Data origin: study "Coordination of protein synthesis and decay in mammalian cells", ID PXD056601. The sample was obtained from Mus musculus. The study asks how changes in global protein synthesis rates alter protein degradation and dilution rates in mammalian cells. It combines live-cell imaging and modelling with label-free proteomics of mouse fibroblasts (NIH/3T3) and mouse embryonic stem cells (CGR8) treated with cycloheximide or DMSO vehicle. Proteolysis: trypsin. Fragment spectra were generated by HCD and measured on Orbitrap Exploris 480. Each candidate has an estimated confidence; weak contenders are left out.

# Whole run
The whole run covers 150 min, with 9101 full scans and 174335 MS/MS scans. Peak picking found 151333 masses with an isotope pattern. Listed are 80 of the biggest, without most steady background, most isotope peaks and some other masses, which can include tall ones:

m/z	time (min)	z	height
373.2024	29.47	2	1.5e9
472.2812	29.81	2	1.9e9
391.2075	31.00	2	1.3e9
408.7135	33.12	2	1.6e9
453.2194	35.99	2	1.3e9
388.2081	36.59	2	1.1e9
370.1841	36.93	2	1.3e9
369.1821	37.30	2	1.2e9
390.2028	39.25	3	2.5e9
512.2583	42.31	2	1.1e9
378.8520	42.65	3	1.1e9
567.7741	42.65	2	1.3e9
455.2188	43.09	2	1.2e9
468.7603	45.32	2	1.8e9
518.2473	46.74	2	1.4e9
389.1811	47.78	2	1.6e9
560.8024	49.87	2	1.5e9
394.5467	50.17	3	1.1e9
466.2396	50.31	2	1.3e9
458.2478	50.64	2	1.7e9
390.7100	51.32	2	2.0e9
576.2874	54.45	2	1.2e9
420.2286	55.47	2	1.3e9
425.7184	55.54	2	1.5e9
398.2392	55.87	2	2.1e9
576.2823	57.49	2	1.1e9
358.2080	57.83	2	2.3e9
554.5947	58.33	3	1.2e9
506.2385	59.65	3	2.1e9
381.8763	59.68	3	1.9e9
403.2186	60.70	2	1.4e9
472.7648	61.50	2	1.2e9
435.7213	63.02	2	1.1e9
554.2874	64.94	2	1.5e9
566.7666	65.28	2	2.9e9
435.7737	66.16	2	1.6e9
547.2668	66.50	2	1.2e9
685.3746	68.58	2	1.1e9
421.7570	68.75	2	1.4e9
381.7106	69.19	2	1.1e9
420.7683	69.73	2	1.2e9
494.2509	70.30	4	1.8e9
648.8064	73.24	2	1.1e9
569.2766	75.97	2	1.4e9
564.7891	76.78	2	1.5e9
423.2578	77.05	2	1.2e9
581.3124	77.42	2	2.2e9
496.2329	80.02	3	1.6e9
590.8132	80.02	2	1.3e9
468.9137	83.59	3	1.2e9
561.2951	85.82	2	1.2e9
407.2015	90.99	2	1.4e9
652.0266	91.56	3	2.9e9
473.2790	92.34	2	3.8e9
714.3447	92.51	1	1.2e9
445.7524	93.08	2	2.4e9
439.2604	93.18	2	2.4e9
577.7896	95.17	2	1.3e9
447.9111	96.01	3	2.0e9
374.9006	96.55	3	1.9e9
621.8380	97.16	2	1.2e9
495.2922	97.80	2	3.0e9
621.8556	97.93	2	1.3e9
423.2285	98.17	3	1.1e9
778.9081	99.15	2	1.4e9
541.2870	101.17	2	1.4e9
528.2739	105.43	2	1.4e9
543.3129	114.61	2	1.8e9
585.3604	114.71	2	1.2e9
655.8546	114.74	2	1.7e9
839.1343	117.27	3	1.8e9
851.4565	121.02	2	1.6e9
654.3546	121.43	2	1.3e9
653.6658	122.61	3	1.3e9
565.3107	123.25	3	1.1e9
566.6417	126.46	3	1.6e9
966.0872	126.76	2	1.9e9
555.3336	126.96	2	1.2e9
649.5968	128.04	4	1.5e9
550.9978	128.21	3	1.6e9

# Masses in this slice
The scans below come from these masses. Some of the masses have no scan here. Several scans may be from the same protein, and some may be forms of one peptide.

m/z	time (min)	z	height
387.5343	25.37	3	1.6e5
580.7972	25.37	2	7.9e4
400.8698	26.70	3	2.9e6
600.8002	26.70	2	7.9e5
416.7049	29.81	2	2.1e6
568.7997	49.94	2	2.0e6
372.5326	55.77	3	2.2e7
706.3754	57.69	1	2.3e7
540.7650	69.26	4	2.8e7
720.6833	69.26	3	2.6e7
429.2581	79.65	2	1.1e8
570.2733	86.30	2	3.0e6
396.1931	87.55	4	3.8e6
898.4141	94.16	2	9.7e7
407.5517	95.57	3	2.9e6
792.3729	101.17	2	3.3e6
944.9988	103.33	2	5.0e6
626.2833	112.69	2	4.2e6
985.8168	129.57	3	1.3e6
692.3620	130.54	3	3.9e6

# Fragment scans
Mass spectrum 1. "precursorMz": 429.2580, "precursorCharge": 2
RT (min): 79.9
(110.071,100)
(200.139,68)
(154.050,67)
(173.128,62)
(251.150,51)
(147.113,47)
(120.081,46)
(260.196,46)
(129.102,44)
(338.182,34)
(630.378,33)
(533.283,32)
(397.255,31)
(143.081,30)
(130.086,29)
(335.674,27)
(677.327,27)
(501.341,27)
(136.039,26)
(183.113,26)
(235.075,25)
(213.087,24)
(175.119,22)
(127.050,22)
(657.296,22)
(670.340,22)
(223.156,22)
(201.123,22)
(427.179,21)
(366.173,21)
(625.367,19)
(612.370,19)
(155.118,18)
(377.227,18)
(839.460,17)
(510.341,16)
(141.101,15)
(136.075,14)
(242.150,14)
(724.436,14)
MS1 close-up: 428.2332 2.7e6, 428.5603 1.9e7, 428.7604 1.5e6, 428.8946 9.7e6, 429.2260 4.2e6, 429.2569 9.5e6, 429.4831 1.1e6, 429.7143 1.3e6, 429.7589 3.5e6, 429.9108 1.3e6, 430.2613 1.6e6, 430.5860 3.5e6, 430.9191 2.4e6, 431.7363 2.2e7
Assigned peaks: y1 at 147.113 | y2 at 260.196 | y4 at 501.341 | y5 at 630.378 | y1-H2O at 129.102 | y1-NH3 at 130.086 | y5-H2O at 612.370 | a2 at 200.139
Proposed peptide: NLELQLK
P(correct): 0.75
Other contenders: something unlisted [0.25]
Source protein: CAP-Gly domain-containing linker protein 1 (Clip1, Q922J3), if the peptide is right
Probably mixed in: ISM[Oxidation]PDVDLHIK (3+, m/z 428.56): b2 at 201.123 | y3 at 397.255 | y4 at 510.341 | y5 at 625.367 | y6 at 724.436 | y7 at 839.460

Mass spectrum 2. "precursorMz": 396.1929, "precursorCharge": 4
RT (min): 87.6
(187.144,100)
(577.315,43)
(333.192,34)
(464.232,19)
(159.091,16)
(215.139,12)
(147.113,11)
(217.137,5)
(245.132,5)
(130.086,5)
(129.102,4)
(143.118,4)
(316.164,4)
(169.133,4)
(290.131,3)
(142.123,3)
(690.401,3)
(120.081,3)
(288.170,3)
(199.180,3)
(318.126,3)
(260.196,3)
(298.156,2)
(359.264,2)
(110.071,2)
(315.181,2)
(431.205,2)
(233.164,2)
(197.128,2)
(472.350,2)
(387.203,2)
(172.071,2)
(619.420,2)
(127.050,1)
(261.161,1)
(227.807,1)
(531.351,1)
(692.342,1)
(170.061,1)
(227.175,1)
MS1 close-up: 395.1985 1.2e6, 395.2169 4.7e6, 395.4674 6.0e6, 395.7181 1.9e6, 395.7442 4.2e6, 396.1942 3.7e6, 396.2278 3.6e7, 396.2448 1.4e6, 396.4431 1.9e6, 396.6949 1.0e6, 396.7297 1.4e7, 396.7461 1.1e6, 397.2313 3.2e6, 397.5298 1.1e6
Assigned peaks: -
Proposed peptide: none found

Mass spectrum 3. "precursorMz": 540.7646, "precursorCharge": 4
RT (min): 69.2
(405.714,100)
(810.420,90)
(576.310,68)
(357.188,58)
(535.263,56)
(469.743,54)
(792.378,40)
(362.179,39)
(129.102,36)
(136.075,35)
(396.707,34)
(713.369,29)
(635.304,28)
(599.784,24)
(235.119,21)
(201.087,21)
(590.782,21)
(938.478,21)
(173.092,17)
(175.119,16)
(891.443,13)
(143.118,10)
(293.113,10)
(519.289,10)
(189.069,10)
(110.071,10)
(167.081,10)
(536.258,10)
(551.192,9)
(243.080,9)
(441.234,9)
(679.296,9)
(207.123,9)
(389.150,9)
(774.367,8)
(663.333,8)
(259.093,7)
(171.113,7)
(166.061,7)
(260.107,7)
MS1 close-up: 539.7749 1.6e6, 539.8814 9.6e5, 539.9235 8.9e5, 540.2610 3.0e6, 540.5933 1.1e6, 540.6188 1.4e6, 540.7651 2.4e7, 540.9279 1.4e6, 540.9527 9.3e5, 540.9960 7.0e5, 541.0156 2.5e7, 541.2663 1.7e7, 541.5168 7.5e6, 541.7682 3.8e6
Assigned peaks: y1 at 175.119 | y5 at 519.289 | y6 at 576.310 | y7 at 713.369 | y7^2 at 357.188 | y8 at 810.420 | y8^2 at 405.714 | y9^2 at 441.234 | y10 at 938.478 | y10^2 at 469.743 | y11^2 at 535.263 | y12^2 at 599.784 | y13^2 at 635.304 | b5 at 663.333 | b6 at 792.378 | b7 at 891.443 | y8-H2O^2 at 396.707 | y12-H2O^2 at 590.782 | b6-H2O at 774.367 | precursor-H2O^4 at 536.258 | int. VA-CO at 143.118 | int. VA at 171.113 | int. AE-CO at 173.092 | int. MG at 189.069 | int. AE at 201.087 | int. PH-CO at 207.123 | int. PH at 235.119 | int. EE at 259.093 | int. MGA at 260.107 | int. EY at 293.113 | int. AEMG at 389.150 | H immonium at 110.071 | Y immonium at 136.075
Proposed peptide: IKEEYEVAEMGAPHGSASVR
P(correct): 0.98
Source protein: Interferon-induced transmembrane protein 3 (Ifitm3, Q9CQW9)

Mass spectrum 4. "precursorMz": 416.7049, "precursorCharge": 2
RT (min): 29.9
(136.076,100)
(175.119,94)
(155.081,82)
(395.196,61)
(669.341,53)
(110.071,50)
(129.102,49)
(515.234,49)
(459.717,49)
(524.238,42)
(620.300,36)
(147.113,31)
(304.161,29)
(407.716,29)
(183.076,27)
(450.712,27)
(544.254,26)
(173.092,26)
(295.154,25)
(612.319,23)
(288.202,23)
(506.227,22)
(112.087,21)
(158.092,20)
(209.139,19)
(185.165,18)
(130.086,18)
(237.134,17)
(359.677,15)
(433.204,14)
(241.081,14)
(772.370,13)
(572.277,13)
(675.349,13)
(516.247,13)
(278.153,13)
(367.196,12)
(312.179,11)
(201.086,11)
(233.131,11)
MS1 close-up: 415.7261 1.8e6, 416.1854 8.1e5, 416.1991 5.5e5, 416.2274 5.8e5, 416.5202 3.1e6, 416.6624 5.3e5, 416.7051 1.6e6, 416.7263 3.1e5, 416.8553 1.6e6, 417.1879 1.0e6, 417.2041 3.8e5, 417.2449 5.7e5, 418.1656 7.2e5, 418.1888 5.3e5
Assigned peaks: y1 at 175.119 | y2 at 312.179 | y5 at 612.319 | y6 at 669.341 | y1-NH3 at 158.092 | y2-NH3 at 295.154 | H immonium at 110.071 | R-NH3 immonium at 112.087 | Y immonium at 136.076
Proposed peptide: YGSNVHR
P(correct): 0.98
Source protein: Neurabin-2 (Ppp1r9b, Q6R891)

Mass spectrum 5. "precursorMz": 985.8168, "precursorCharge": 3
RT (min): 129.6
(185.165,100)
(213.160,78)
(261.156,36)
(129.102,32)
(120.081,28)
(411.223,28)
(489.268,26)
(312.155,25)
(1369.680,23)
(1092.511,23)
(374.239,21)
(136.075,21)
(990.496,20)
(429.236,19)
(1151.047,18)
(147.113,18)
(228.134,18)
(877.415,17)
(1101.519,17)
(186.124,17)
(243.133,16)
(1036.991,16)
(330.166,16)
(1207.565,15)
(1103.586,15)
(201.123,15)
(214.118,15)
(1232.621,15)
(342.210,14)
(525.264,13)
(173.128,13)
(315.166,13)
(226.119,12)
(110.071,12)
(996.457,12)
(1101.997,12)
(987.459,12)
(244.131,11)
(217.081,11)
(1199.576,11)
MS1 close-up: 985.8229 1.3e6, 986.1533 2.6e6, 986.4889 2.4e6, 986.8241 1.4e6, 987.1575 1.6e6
Assigned peaks: y1 at 147.113 | y2 at 261.156 | y3 at 374.239 | y4 at 489.268 | y7 at 877.415 | y8 at 990.496 | y9 at 1103.586 | y10 at 1232.621 | y11 at 1369.680 | y17^2 at 1036.991 | y20^2 at 1207.565 | b2 at 213.160 | b4 at 429.236 | y1-H2O at 129.102 | y2-NH3 at 244.131 | y18-NH3^2 at 1092.511 | b4-H2O at 411.223 | a2 at 185.165 | int. SI-CO at 173.128 | int. NV-CO at 186.124 | int. SI at 201.123 | int. NV at 214.118 | int. ES at 217.081 | int. IN at 228.134 | int. LE at 243.133 | int. LES-H2O at 312.155 | int. SIN at 315.166 | int. LES at 330.166 | H immonium at 110.071
Proposed peptide: VLESINVQMDENTLHEILC[Carbamidomethyl]EVDLNK
P(correct): 0.99
Source protein: Glycerol-3-phosphate dehydrogenase, mitochondrial (Gpd2, Q64521)

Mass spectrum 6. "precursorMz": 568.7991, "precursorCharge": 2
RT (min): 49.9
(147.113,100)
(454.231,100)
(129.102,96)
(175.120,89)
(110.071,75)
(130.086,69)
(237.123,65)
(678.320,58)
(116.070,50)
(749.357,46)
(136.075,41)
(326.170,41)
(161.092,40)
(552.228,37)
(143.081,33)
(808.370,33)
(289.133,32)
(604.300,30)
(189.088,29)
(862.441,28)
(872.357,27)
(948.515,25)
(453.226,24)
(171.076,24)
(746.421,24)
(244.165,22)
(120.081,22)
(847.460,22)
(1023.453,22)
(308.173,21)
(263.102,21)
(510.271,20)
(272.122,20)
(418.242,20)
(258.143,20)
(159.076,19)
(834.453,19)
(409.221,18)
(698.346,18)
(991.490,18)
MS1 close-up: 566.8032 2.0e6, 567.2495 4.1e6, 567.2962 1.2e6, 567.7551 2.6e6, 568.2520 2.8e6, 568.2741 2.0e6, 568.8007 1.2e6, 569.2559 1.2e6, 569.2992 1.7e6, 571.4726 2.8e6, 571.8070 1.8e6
Assigned peaks: -
Proposed peptide: unassigned

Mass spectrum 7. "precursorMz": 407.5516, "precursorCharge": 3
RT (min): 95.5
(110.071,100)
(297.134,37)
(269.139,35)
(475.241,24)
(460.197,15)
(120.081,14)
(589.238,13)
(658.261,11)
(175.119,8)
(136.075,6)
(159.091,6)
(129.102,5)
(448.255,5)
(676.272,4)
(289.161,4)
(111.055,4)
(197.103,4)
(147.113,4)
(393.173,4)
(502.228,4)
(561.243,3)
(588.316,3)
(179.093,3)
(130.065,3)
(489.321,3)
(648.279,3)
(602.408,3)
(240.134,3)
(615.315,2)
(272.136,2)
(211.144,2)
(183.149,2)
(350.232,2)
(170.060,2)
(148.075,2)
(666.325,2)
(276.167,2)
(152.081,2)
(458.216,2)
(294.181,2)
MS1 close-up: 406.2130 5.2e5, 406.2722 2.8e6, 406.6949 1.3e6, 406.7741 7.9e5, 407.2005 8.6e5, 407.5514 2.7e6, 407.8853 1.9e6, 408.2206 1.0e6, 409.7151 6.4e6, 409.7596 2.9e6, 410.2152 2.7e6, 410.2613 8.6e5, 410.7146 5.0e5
Assigned peaks: y1 at 175.119 | y2 at 289.161 | y3 at 475.241 | y4 at 588.316 | y2-NH3 at 272.136 | y3-NH3 at 458.216 | b2-H2O at 240.134 | b4-H2O at 502.228 | b5-H2O at 615.315 | F immonium at 120.081 | W immonium at 159.091
Proposed peptide: EKFDLIWNR
P(correct): 0.99
Source protein: ATP synthase mitochondrial F1 complex assembly factor 1 (Atpaf1, Q811I0)

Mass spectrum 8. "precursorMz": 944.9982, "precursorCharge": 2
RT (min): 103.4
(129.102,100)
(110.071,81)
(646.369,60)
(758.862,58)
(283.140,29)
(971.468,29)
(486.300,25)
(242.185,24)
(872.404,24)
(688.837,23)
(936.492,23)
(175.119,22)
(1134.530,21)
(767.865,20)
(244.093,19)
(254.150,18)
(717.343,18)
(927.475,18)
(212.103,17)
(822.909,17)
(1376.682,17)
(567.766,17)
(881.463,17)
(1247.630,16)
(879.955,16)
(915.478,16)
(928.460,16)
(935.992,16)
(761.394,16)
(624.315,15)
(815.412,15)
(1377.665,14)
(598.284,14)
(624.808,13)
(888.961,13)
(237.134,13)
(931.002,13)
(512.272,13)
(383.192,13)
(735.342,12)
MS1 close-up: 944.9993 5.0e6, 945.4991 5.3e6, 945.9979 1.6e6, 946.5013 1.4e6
Assigned peaks: y4 at 486.300 | b3 at 244.093 | b15^2 at 815.412 | y1-H2O at 129.102 | y2-H2O at 242.185 | precursor-H2O^2 at 935.992 | precursor-NH3^2 at 936.492 | H immonium at 110.071
Proposed peptide: GDAAASQLILYHYPELK
P(correct): 0.60
Other contenders: KPSNALDEPVSHWRPR [0.10]; something unlisted [0.30]
Different peptides fit this precursor.
Source protein: ATP synthase mitochondrial F1 complex assembly factor 1 (Atpaf1, Q811I0), if the peptide is right

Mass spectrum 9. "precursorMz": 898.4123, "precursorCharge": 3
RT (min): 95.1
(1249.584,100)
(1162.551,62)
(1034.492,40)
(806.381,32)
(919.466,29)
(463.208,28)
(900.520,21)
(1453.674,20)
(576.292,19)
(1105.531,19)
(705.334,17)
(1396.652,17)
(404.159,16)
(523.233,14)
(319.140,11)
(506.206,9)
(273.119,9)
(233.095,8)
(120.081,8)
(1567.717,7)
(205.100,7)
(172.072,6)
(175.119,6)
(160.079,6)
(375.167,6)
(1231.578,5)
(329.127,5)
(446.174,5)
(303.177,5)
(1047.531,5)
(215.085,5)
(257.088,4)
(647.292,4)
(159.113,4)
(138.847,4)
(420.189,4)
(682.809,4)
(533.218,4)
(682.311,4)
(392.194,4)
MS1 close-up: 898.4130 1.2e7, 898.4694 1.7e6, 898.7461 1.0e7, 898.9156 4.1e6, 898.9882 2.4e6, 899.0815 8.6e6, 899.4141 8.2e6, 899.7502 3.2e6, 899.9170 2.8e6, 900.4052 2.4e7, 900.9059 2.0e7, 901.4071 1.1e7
Assigned peaks: -
Proposed peptide: no reliable match

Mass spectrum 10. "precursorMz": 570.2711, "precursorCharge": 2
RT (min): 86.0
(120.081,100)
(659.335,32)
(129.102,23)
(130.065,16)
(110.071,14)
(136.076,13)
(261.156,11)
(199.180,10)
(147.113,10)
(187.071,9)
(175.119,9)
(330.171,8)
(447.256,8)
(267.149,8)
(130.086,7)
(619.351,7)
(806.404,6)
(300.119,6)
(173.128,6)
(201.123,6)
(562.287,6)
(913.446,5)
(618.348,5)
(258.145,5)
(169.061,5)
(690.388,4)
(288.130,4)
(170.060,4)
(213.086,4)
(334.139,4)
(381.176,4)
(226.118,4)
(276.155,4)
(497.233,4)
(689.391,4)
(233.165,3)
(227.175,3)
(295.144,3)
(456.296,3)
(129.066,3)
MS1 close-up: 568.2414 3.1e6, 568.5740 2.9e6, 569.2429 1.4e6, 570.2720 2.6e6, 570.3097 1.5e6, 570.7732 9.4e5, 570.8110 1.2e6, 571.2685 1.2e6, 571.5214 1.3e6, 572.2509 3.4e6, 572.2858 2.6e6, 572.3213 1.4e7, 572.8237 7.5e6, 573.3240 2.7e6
Assigned peaks: y1 at 147.113 | y2 at 261.156 | y4 at 447.256 | y5 at 562.287 | y6 at 659.335 | y6^2 at 330.171 | y7 at 806.404 | b2 at 187.071 | b3 at 334.139 | y1-H2O at 129.102 | y1-NH3 at 130.086 | y9-NH3^2 at 497.233 | b2-H2O at 169.061 | int. PD at 213.086 | int. FF-CO at 267.149 | int. FF at 295.144 | int. PDS at 300.119 | F immonium at 120.081
Proposed peptide: Q[Deamidated]GFFPDSVNK
P(correct): 0.98
Source protein: Apolipoprotein B-100 (Apob, E9Q414)

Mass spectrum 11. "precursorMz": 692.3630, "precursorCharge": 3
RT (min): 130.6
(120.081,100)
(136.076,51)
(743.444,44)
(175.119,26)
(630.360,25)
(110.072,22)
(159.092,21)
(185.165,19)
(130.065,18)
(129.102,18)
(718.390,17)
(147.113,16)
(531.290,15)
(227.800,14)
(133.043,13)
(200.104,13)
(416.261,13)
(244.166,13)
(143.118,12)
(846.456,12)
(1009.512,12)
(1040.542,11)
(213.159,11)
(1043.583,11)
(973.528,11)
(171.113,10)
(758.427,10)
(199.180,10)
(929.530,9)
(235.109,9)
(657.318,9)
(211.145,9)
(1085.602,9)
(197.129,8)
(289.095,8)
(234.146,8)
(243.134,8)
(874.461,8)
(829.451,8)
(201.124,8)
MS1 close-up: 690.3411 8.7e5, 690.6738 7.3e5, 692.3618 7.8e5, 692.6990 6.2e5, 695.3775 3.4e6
Assigned peaks: y1 at 175.119 | y3 at 416.261 | y4 at 531.290 | y5 at 630.360 | y6 at 743.444 | y8 at 929.530 | y9 at 1043.583 | b2 at 200.104 | b6 at 657.318 | F immonium at 120.081
Proposed peptide: AQESQIDFLNSVIVDLQR
P(correct): 0.99
Source protein: CAP-Gly domain-containing linker protein 1 (Clip1, Q922J3)

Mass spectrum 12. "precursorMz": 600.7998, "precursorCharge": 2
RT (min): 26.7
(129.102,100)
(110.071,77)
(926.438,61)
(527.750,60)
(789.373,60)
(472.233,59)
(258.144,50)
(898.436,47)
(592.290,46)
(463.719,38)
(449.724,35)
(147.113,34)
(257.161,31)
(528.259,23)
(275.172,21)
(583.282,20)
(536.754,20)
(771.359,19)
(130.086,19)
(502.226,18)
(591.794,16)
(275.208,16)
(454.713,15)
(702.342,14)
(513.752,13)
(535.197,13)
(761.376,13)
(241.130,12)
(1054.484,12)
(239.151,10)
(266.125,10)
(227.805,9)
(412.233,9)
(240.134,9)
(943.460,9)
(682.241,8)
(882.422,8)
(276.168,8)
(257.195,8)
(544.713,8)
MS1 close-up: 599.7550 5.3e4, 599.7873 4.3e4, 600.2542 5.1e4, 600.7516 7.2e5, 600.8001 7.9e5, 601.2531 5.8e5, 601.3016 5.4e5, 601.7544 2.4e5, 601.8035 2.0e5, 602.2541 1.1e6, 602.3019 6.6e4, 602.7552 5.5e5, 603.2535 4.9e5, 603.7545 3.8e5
Assigned peaks: y1 at 147.113 | y2 at 275.172 | y3 at 412.233 | y8 at 943.460 | y8^2 at 472.233 | b4 at 502.226 | b6 at 702.342 | b7 at 789.373 | b8 at 926.438 | b8^2 at 463.719 | b9 at 1054.484 | b9^2 at 527.750 | y1-H2O at 129.102 | y1-NH3 at 130.086 | y2-H2O at 257.161 | y2-NH3 at 258.144 | b2-NH3 at 241.130 | b5-H2O at 583.282 | b7-H2O at 771.359 | b8-H2O^2 at 454.713 | a7 at 761.376 | a8 at 898.436 | precursor-H2O^2 at 591.794 | precursor-NH3^2 at 592.290 | int. HQ at 266.125 | H immonium at 110.071
Proposed peptide: TRDEVTSHQK
P(correct): 0.99
Source protein: CAP-Gly domain-containing linker protein 1 (Clip1, Q922J3)

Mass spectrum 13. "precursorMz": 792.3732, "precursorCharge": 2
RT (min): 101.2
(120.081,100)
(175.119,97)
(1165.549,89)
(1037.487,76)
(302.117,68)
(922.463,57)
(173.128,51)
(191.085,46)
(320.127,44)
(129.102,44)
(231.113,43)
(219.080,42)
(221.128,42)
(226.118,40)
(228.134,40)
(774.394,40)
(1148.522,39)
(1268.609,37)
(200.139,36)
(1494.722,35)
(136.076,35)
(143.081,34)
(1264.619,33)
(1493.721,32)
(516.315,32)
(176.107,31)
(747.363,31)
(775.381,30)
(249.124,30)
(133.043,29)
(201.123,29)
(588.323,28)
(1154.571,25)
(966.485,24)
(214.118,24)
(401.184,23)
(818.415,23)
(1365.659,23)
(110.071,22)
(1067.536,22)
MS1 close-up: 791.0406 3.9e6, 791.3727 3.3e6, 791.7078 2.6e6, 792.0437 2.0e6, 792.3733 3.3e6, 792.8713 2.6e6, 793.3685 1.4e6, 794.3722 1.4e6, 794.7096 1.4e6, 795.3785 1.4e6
Assigned peaks: y1 at 175.119 | y4 at 516.315 | y7 at 922.463 | y8 at 1037.487 | y9 at 1165.549 | y10 at 1264.619 | y11 at 1365.659 | b2 at 219.080 | b3 at 320.127 | y9-NH3 at 1148.522 | b3-H2O at 302.117 | b4-H2O at 401.184 | a2 at 191.085 | int. TV-CO at 173.128 | int. VQ-CO at 200.139 | int. TV at 201.123 | int. VQ at 228.134 | Y immonium at 136.076
Proposed peptide: SMTVQDYQDLIDR
P(correct): 0.99
Source protein: Arginyl-tRNA--protein transferase 1 (Ate1, Q9Z2A5)

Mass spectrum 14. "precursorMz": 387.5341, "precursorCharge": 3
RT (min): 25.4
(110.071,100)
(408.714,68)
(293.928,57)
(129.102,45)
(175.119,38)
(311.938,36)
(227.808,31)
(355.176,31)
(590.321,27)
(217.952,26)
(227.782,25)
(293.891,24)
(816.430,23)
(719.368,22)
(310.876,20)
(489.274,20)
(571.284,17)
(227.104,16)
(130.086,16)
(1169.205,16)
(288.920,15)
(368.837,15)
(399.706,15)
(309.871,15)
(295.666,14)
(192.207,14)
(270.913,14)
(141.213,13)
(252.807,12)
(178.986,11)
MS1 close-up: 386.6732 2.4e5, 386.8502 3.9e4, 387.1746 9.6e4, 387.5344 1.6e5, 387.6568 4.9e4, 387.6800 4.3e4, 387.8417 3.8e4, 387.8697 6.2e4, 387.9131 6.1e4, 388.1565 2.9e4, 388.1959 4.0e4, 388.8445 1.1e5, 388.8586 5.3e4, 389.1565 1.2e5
Assigned peaks: y1 at 175.119 | y4 at 489.274 | y5 at 590.321 | y5^2 at 295.666 | y6 at 719.368 | y7 at 816.430 | y7^2 at 408.714 | b5 at 571.284 | y7-H2O^2 at 399.706
Proposed peptide: KTDPETGKER
P(correct): 0.99
Source protein: Glycerol-3-phosphate dehydrogenase, mitochondrial (Gpd2, Q64521)

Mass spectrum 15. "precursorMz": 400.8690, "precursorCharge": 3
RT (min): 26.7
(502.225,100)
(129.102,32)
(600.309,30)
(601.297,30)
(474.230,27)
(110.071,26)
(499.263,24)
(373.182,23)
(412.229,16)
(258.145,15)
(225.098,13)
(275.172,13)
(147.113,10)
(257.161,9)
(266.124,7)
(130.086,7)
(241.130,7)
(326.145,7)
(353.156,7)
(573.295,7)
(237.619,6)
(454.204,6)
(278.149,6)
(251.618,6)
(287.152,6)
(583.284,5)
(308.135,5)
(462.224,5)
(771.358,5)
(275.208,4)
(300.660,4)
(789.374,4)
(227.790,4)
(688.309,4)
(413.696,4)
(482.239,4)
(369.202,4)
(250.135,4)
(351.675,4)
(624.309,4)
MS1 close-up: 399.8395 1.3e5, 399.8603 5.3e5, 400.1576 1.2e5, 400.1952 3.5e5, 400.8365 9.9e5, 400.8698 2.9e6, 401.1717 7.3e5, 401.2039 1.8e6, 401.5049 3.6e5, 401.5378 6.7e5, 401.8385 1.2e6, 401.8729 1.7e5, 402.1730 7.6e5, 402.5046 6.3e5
Same neutral mass as scan 12, at another charge and at about the same time. Recurring here: scan 12's b4, b7, y1, y2 and y3.
Assigned peaks: y1 at 147.113 | y2 at 275.172 | y3 at 412.229 | y4 at 499.263 | y4^2 at 250.135 | y5 at 600.309 | y5^2 at 300.660 | b3 at 373.182 | b4 at 502.225 | b4^2 at 251.618 | b5 at 601.297 | b6^2 at 351.675 | b7 at 789.374 | y1-H2O at 129.102 | y1-NH3 at 130.086 | y2-H2O at 257.161 | y2-NH3 at 258.145 | y4-NH3 at 482.239 | b2-NH3 at 241.130 | b5-H2O at 583.284 | b7-H2O at 771.358 | a4 at 474.230 | int. SH at 225.098 | int. HQ at 266.124 | int. TSH-H2O at 308.135 | int. TSH at 326.145 | int. SHQ at 353.156 | int. TSHQ at 454.204 | H immonium at 110.071
Proposed peptide: TRDEVTSHQK
P(correct): 0.99
Source protein: CAP-Gly domain-containing linker protein 1 (Clip1, Q922J3)

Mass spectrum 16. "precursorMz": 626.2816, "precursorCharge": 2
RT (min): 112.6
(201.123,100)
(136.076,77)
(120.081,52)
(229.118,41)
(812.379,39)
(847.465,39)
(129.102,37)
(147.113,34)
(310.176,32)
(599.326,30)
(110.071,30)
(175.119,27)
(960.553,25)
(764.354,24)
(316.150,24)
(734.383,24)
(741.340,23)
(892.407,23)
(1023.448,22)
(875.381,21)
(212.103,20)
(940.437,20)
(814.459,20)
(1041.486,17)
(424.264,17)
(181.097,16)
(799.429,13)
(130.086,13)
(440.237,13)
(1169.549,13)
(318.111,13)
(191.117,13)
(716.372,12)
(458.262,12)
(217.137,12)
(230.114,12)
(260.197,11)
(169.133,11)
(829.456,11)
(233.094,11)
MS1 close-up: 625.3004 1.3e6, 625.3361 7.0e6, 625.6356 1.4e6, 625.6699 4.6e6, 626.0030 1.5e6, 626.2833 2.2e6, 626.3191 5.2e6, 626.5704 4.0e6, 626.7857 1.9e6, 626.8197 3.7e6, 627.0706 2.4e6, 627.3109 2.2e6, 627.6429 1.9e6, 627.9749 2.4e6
Assigned peaks: y1 at 147.113 | y2 at 260.197 | y6 at 764.354 | y7 at 892.407 | y8 at 1023.448 | b2 at 229.118 | y1-H2O at 129.102 | y1-NH3 at 130.086 | y7-NH3 at 875.381 | a2 at 201.123
Proposed peptide: DLMQDMEELK
P(correct): 0.99
Source protein: CAP-Gly domain-containing linker protein 1 (Clip1, Q922J3)
Probably mixed in: IPLDHGTLLIMEGATQADWQHR (4+, m/z 626.32): y1 at 175.119 | y3 at 440.237 | b7 at 734.383 | y5 at 741.340 | y6 at 812.379 | b8 at 847.465 | y7 at 940.437 | b9 at 960.553 | y8 at 1041.486 | y10 at 1169.549

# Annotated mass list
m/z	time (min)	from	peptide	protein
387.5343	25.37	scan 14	KTDPETGKER	Gpd2
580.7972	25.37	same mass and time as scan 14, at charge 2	KTDPETGKER	Gpd2
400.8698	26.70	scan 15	TRDEVTSHQK	Clip1
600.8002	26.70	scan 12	TRDEVTSHQK	Clip1
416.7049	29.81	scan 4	YGSNVHR	Ppp1r9b
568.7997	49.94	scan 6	unknown	-
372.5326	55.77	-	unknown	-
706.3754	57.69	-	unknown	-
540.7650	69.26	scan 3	IKEEYEVAEMGAPHGSASVR	Ifitm3
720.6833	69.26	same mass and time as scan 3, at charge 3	IKEEYEVAEMGAPHGSASVR	Ifitm3
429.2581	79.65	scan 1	NLELQLK (uncertain)	Clip1, if the peptide is right
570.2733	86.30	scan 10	Q[Deamidated]GFFPDSVNK	Apob
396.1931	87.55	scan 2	unknown	-
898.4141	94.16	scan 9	unknown	-
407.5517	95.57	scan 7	EKFDLIWNR	Atpaf1
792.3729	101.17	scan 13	SMTVQDYQDLIDR	Ate1
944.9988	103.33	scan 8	GDAAASQLILYHYPELK (uncertain)	Atpaf1, if the peptide is right
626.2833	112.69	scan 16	DLMQDMEELK	Clip1
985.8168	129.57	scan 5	VLESINVQMDENTLHEILC[Carbamidomethyl]EVDLNK	Gpd2
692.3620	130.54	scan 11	AQESQIDFLNSVIVDLQR	Clip1

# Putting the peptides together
- Scans 5 and 14: 2 peptides of Glycerol-3-phosphate dehydrogenase, mitochondrial (Gpd2, Q64521). These scans cover residues 255-264 and 651-675 of its 727 residues.
- Scans 11, 12, 15 and 16: 3 peptides of CAP-Gly domain-containing linker protein 1 (Clip1, Q922J3). These scans cover residues 1020-1029, 1142-1151 and 1271-1288 of its 1391 residues. Scan 1 may belong here too.